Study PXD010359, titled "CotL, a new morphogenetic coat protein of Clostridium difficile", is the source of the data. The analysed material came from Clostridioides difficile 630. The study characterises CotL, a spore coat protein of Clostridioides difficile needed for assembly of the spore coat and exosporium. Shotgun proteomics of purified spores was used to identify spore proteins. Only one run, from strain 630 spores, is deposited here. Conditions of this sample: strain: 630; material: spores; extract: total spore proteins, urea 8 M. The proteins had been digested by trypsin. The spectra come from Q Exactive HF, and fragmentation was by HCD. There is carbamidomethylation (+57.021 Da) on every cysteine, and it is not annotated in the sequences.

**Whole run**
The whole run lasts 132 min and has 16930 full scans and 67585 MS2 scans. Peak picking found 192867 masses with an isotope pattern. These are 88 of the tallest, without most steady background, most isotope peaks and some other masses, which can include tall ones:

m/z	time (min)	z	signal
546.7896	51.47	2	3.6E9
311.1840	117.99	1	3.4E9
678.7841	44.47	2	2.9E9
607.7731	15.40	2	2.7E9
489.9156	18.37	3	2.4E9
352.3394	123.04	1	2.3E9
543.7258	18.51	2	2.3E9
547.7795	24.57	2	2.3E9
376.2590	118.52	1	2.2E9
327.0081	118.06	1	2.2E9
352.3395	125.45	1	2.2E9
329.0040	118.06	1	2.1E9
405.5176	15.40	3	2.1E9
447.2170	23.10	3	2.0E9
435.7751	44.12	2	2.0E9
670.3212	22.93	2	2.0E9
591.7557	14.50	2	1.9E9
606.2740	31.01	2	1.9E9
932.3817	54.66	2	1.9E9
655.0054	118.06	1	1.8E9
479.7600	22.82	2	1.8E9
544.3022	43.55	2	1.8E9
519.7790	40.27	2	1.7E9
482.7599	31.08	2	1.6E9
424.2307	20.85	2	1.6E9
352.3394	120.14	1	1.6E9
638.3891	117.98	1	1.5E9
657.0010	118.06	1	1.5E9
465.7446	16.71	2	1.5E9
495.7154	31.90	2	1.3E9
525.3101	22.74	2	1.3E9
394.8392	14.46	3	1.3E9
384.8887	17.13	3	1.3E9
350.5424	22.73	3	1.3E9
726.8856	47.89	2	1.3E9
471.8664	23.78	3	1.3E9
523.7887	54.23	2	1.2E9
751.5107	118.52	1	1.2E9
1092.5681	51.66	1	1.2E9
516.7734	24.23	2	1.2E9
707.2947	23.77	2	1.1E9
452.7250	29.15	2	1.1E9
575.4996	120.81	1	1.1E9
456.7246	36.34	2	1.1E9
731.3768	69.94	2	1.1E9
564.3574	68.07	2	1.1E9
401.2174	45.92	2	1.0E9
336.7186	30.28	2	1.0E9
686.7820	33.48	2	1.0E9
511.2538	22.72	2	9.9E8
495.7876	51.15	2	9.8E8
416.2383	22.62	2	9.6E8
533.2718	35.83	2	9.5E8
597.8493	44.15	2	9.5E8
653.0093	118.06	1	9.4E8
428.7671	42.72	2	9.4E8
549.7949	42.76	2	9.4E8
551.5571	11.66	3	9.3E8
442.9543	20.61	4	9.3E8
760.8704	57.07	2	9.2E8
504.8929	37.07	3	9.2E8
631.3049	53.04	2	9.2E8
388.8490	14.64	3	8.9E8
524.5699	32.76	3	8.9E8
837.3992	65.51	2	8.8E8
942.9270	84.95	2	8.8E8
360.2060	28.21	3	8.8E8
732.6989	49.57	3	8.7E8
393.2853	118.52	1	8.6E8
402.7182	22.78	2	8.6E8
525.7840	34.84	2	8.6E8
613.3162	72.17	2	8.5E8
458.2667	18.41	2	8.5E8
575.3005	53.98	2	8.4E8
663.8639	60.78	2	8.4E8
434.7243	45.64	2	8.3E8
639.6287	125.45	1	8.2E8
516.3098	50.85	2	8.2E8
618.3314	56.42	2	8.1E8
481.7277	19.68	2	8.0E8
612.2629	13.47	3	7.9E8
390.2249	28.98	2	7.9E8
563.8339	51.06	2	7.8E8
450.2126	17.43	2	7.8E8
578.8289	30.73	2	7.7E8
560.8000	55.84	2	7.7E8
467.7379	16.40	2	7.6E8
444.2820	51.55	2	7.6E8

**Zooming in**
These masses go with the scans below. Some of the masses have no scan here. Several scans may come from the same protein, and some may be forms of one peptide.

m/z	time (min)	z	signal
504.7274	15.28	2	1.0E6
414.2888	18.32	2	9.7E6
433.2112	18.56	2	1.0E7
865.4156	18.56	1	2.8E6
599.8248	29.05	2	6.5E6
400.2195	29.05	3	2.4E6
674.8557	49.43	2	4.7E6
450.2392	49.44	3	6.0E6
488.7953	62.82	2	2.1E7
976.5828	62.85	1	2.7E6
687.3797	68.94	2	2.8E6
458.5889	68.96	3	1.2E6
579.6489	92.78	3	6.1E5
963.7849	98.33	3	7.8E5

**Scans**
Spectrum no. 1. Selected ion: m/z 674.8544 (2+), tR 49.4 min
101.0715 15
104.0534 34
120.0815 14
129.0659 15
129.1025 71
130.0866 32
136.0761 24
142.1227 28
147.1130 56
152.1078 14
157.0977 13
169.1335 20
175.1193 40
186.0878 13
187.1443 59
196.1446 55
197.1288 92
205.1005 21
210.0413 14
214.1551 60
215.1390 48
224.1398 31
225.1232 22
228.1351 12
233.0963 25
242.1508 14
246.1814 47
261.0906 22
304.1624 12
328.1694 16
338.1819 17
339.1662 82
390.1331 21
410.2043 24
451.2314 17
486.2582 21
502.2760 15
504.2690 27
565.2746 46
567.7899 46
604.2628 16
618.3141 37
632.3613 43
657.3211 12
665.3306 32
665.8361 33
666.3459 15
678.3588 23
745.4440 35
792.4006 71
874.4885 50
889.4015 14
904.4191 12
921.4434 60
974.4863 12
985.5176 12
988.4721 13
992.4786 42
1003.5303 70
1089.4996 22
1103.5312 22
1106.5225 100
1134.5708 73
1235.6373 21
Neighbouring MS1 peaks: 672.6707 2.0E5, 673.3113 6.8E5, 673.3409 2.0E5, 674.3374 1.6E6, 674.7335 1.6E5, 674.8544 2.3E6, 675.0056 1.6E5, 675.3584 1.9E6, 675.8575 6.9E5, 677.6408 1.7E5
Possible identities:
1) LTMEEIKEEVK: secure, 99%
Annotated peaks: 104.0534 Imm-M, 129.1025 y1-H2O, 130.0866 y1-NH3, 147.1130 y1, 187.1443 a2, 197.1288 b2-H2O, 205.1005 internal TM-CO, 215.1390 b2, 233.0963 internal TM, 246.1814 y2, 261.0906 internal ME, 328.1694 b3-H2O, 390.1331 internal MEE, 486.2582 y4-H2O, 504.2690 y4, 567.7899 y9^2+, 604.2628 b5, 618.3141 y10^2+, 632.3613 y5, 666.3459 parent-NH3^2+, 745.4440 y6, 874.4885 y7, 974.4863 b8, 985.5176 y8-H2O, 1003.5303 y8, 1103.5312 b9, 1134.5708 y9
Probably mixed in: QLNAENINFER, charge 2, m/z 674.34; its peaks: 175.1193 y1, 242.1508 b2, 304.1624 y2, 451.2314 y3, 565.2746 y4, 678.3588 y5, 792.4006 y6, 921.4434 y7, 992.4786 y8, 1106.5225 y9

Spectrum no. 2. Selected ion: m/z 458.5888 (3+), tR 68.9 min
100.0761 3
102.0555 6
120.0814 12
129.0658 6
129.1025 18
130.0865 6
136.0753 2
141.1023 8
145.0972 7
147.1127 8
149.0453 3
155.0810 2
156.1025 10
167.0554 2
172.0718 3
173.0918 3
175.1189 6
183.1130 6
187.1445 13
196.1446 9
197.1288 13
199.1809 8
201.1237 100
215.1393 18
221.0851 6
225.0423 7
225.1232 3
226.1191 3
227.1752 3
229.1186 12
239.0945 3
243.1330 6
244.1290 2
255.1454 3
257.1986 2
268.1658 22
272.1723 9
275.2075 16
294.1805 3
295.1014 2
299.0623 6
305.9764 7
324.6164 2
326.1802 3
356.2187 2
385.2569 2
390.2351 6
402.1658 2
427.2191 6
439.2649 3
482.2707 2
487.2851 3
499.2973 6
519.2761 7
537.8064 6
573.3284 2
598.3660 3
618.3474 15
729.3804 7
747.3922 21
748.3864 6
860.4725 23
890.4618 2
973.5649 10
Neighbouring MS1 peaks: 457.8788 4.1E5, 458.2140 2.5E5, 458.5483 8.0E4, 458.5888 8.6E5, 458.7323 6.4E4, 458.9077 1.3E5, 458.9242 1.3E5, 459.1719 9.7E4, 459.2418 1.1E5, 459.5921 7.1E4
Possible identities:
1) DIATLLEVEDKK: secure, 99%
Annotated peaks: 102.0555 Imm-E, 129.1025 y1-H2O, 130.0865 y1-NH3, 145.0972 internal AT-CO, 147.1127 y1, 155.0810 internal AT-H2O, 173.0918 internal AT, 187.1445 internal TL-CO, 197.1288 internal TL-H2O, 199.1809 internal LL-CO, 201.1237 a2, 215.1393 internal TL, 225.1232 internal LE-H2O, 227.1752 internal LL, 229.1186 b2, 243.1330 internal LE, 244.1290 internal DK, 257.1986 y2-H2O, 275.2075 y2, 356.2187 internal LLE, 390.2351 y3, 487.2851 y8^2+, 519.2761 y4, 537.8064 y9^2+, 573.3284 y10^2+, 618.3474 y5, 729.3804 y6-H2O, 747.3922 y6, 860.4725 y7, 973.5649 y8

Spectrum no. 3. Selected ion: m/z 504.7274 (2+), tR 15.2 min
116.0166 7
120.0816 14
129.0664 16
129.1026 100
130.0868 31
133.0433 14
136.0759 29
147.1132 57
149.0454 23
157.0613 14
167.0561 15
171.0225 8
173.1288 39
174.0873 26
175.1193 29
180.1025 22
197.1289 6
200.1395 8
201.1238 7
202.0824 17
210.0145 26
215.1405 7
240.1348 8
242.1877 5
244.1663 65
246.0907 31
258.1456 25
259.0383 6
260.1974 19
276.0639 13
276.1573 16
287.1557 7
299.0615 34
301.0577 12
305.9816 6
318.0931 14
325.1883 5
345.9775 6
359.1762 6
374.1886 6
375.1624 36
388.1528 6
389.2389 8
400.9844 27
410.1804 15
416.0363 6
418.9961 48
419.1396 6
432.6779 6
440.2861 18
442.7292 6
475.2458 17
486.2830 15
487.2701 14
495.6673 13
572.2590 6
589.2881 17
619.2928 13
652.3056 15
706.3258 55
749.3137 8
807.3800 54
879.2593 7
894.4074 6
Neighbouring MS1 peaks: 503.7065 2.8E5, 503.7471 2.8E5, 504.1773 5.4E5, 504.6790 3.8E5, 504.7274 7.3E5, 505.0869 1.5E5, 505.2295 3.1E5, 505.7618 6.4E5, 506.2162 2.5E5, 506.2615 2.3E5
Possible identities:
1) NSTSDDIEK: secure, 99%
Annotated peaks: 129.1026 y1-H2O, 130.0868 y1-NH3, 147.1132 y1, 174.0873 a2, 202.0824 b2, 258.1456 y2-H2O, 276.1573 y2, 318.0931 internal SDD, 389.2389 y3, 419.1396 internal TSDD, 619.2928 y5, 706.3258 y6, 807.3800 y7, 894.4074 y8

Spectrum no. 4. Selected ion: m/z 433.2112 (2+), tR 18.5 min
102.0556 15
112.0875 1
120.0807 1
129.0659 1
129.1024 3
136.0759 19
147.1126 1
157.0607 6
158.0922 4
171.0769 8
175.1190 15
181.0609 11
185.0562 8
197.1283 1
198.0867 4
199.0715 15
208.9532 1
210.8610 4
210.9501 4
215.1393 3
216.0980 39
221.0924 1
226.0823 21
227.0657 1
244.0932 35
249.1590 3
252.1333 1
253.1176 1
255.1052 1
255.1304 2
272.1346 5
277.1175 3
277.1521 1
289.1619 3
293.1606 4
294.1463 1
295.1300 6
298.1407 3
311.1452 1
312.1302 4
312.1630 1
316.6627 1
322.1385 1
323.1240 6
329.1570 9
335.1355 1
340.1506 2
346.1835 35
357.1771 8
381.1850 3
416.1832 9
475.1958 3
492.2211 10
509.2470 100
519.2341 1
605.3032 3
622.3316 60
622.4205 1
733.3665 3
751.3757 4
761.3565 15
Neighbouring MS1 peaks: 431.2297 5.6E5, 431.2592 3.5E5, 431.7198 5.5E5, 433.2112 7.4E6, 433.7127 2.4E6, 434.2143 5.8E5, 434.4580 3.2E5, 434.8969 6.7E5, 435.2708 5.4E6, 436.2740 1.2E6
Possible identities:
1) NEIYGNR: secure, 99%
Annotated peaks: 102.0556 Imm-E, 112.0875 Imm-R-NH3, 136.0759 Imm-Y, 158.0922 y1-NH3, 175.1190 y1, 216.0980 a2, 221.0924 internal YG, 226.0823 b2-H2O, 227.0657 b2-NH3, 244.0932 b2, 255.1304 y4^2+, 272.1346 y2-NH3, 289.1619 y2, 329.1570 y3-NH3, 335.1355 internal YGN, 340.1506 b3-NH3, 346.1835 y3, 357.1771 b3, 492.2211 y4-NH3, 509.2470 y4, 605.3032 y5-NH3, 622.3316 y5, 733.3665 y6-H2O, 751.3757 y6

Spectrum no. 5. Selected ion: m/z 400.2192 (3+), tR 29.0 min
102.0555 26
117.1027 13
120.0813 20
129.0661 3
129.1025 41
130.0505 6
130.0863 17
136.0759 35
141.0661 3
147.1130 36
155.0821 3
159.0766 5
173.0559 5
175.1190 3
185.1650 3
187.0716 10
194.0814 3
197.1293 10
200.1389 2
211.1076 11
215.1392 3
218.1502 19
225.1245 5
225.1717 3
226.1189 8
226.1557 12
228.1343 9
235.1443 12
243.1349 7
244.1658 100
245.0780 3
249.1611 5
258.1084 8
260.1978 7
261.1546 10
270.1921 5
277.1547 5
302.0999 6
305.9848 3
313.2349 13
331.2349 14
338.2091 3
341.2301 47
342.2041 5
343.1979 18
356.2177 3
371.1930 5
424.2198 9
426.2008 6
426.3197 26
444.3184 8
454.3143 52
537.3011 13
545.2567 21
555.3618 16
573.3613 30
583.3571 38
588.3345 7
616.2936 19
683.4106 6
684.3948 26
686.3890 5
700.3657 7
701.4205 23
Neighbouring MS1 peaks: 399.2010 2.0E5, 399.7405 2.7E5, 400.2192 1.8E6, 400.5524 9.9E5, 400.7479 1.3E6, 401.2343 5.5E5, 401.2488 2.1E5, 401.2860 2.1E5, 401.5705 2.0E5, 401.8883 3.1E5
Possible identities:
1) RLALEAGEDPK: secure, 99%
Annotated peaks: 102.0555 Imm-E, 129.1025 y1-H2O, 130.0863 y1-NH3, 147.1130 y1, 226.1557 y2-H2O, 244.1658 y2, 258.1084 internal EAG, 270.1921 b2, 302.0999 internal GED, 313.2349 a3, 341.2301 b3, 371.1930 internal LEAG, 426.3197 a4, 454.3143 b4, 545.2567 y5, 555.3618 a5, 583.3571 b5, 616.2936 y6

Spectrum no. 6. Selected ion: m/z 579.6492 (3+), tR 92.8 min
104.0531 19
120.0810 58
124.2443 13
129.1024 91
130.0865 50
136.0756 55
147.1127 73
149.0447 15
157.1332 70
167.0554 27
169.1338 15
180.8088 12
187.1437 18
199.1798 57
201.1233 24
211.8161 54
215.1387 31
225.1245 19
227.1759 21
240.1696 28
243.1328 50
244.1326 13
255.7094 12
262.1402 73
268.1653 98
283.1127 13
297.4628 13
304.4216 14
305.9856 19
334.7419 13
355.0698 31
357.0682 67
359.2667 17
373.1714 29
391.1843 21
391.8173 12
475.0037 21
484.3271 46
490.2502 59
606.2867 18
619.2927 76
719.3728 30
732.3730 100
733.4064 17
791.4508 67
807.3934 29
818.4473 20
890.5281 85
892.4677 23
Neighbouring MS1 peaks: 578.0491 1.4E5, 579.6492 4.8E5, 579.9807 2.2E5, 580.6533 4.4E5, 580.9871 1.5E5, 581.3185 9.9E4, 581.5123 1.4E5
Possible identities:
1) LSYKDIATLLEVEDK: secure, 99%
Annotated peaks: 129.1024 y1-H2O, 130.0865 y1-NH3, 136.0756 Imm-Y, 147.1127 y1, 201.1233 b2, 244.1326 y2-H2O, 262.1402 y2, 373.1714 y3-H2O, 391.1843 y3, 490.2502 y4, 619.2927 y5, 732.3730 y6, 892.4677 b8

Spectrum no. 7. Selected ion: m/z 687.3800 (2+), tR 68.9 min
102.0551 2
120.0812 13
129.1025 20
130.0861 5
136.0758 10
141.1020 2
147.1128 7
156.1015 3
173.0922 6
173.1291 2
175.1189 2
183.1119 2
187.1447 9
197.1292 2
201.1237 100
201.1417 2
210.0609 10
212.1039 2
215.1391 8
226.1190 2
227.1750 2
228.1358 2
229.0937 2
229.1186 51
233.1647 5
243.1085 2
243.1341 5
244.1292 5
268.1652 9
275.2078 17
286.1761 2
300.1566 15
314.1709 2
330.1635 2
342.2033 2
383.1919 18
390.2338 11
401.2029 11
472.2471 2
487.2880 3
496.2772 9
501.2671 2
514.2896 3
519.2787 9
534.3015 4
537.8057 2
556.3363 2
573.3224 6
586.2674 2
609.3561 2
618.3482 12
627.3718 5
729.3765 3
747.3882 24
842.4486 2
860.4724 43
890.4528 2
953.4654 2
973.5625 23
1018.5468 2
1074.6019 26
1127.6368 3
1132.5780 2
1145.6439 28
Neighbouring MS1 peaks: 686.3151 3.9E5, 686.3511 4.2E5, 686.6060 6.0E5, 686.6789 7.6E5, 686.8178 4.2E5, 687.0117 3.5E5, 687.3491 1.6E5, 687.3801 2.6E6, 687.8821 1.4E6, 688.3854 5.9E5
Same neutral mass as scan 2, at another charge and at about the same time. Shared peaks include that scan's y4, y5, y6, y7, y8, y8^2+, y9^2+ and y10^2+.
Possible identities:
1) DIATLLEVEDKK: secure, 99%
Annotated peaks: 102.0551 Imm-E, 129.1025 y1-H2O, 130.0861 y1-NH3, 147.1128 y1, 173.0922 internal AT, 187.1447 internal TL-CO, 197.1292 internal TL-H2O, 201.1237 a2, 215.1391 internal TL, 227.1750 internal LL, 229.1186 b2, 243.1341 internal LE, 244.1292 internal DK, 268.1652 internal IAT-H2O, 275.2078 y2, 286.1761 internal IAT, 300.1566 b3, 342.2033 internal LEV, 383.1919 b4-H2O, 390.2338 y3, 401.2029 b4, 487.2880 y8^2+, 496.2772 b5-H2O, 501.2671 y4-H2O, 514.2896 b5, 519.2787 y4, 537.8057 y9^2+, 573.3224 y10^2+, 609.3561 b6-H2O, 618.3482 y5, 627.3718 b6, 729.3765 y6-H2O, 747.3882 y6, 860.4724 y7, 973.5625 y8, 1074.6019 y9, 1127.6368 y10-H2O, 1145.6439 y10

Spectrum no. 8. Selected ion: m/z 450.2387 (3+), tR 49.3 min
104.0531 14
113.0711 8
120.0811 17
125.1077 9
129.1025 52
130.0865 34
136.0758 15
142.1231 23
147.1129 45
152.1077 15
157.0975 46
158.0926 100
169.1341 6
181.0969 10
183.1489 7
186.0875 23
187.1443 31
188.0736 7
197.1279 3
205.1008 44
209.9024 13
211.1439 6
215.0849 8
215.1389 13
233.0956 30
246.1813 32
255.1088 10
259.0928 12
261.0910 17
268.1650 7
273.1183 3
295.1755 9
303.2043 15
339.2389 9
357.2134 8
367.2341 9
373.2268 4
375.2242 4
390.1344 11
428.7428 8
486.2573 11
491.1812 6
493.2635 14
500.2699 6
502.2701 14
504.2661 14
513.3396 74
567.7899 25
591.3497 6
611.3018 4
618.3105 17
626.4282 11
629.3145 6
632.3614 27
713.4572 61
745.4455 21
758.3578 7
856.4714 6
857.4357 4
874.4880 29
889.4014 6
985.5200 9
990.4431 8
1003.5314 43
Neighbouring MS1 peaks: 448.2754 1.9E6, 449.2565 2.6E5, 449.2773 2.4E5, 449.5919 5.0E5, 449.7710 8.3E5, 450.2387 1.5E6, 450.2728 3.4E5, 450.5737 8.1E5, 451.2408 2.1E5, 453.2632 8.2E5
The same neutral mass as scan 1, at another charge and at about the same time. The peaks in common include that scan's y2, y4, y5, y6, y7, y8, y9^2+ and y10^2+.
Possible identities:
1) LTMEEIKEEVK: secure, 99%
Annotated peaks: 104.0531 Imm-M, 129.1025 y1-H2O, 130.0865 y1-NH3, 147.1129 y1, 187.1443 a2, 197.1279 b2-H2O, 215.1389 b2, 246.1813 y2, 357.2134 y3-H2O, 373.2268 y6^2+, 375.2242 y3, 390.1344 internal MEE, 428.7428 y7-H2O^2+, 486.2573 y4-H2O, 491.1812 internal TMEE, 493.2635 y8-H2O^2+, 500.2699 internal EEIK, 502.2701 y8^2+, 504.2661 y4, 567.7899 y9^2+, 618.3105 y10^2+, 632.3614 y5, 745.4455 y6, 856.4714 y7-H2O, 874.4880 y7, 985.5200 y8-H2O, 1003.5314 y8

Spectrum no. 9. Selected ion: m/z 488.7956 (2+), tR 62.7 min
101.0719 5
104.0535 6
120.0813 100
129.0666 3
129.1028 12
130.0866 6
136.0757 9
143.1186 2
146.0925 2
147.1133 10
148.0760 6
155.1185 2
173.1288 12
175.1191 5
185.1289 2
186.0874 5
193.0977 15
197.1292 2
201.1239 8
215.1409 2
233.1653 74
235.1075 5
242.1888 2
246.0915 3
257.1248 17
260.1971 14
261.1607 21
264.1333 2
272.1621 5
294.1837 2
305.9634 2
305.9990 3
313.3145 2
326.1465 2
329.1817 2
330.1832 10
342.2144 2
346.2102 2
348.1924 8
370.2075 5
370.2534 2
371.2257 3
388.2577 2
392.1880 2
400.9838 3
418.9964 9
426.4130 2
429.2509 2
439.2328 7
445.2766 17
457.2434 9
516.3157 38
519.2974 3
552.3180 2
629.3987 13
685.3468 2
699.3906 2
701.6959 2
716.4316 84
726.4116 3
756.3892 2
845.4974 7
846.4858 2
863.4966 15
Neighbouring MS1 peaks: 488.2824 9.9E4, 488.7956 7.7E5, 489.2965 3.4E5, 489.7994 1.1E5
Possible identities:
1) LFSIAGQIK: secure, 99%
Annotated peaks: 101.0719 Imm-Q, 120.0813 Imm-F, 129.0666 internal AG, 129.1028 y1-H2O, 130.0866 y1-NH3, 147.1133 y1, 173.1288 internal SI-CO, 185.1289 internal IA, 186.0874 internal GQ, 201.1239 internal SI, 233.1653 a2, 235.1075 internal FS, 242.1888 y2-H2O, 257.1248 internal AGQ, 260.1971 y2, 261.1607 b2, 272.1621 internal SIA, 329.1817 internal SIAG, 330.1832 b3-H2O, 348.1924 b3, 370.2075 internal IAGQ, 371.2257 y3-NH3, 388.2577 y3, 445.2766 y4, 516.3157 y5, 629.3987 y6, 699.3906 b7-H2O, 716.4316 y7, 845.4974 y8-H2O, 863.4966 y8

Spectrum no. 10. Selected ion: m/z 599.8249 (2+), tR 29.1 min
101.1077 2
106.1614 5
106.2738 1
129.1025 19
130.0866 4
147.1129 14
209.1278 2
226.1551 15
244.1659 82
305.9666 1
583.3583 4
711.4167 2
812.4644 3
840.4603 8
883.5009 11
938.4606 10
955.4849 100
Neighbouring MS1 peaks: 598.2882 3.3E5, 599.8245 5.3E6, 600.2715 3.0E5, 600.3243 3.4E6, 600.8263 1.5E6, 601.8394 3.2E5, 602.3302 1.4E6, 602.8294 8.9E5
Same neutral mass as scan 5, in a different charge state and at about the same time. Recurring here: scan 5's b5, y1 and y2.
Possible identities:
1) RLALEAGEDPK: secure, 99%
Annotated peaks: 101.1077 Imm-K, 129.1025 y1-H2O, 130.0866 y1-NH3, 147.1129 y1, 226.1551 y2-H2O, 244.1659 y2, 583.3583 b5, 711.4167 b7, 812.4644 a8, 840.4603 b8, 938.4606 b9-NH3, 955.4849 b9

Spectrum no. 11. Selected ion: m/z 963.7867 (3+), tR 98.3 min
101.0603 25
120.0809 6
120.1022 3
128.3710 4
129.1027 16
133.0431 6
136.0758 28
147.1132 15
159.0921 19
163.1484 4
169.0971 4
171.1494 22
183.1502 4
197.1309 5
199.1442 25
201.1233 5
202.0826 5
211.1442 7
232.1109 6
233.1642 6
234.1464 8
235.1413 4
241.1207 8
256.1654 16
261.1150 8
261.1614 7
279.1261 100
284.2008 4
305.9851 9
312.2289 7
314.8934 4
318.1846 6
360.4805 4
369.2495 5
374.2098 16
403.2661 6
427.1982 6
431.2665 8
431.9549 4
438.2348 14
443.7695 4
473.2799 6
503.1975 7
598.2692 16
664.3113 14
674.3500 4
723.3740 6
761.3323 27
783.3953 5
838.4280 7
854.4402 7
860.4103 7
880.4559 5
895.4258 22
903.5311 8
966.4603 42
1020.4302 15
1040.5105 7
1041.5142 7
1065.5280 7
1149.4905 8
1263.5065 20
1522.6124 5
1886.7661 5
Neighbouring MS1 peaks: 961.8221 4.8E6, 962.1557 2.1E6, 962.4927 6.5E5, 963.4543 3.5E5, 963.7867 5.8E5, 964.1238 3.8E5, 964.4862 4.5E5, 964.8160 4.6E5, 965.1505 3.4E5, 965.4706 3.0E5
Possible identities:
1) VVLFAPLYVSNYCVNECVYCGFSK at M+1: secure, 98%
Annotated peaks: 120.0809 Imm-F, 129.1027 y1-H2O, 133.0431 Imm-C(cam), 136.0758 Imm-Y, 147.1132 y1, 171.1494 a2, 199.1442 b2, 234.1464 y2, 312.2289 b3, 374.2098 internal PLY, 431.2665 internal VLFA, 438.2348 y4, 473.2799 internal PLYV, 598.2692 y5, 674.3500 internal PLYVSN, 761.3323 y6, 860.4103 y7, 903.5311 b8, 1020.4302 y8, 1149.4905 y9, 1263.5065 y10, 1522.6124 y12, 1886.7661 y15

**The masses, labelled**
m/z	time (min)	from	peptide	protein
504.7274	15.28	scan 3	NSTSDDIEK	thiH
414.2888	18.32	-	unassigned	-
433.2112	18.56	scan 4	NEIYGNR	thiH
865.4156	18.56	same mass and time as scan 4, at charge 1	NEIYGNR	thiH
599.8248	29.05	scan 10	RLALEAGEDPK	thiH
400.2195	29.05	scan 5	RLALEAGEDPK	thiH
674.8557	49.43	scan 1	LTMEEIKEEVK	thiH
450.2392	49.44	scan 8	LTMEEIKEEVK	thiH
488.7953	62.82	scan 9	LFSIAGQIK	thiH
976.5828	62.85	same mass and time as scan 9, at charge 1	LFSIAGQIK	thiH
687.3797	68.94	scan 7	DIATLLEVEDKK	thiH
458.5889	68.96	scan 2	DIATLLEVEDKK	thiH
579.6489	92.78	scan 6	LSYKDIATLLEVEDK	thiH
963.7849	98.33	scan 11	VVLFAPLYVSNYCVNECVYCGFSK at M+1	thiH

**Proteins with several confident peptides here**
- Scans 1, 2, 3, 4, 5, 6, 7, 8, 9, 10 and 11: 8 peptides of Thiamine biosynthesis protein ThiH (thiH, Q185U4). These scans cover residues 17-25, 36-51, 56-95, 104-114 and 123-133 of its 458 residues.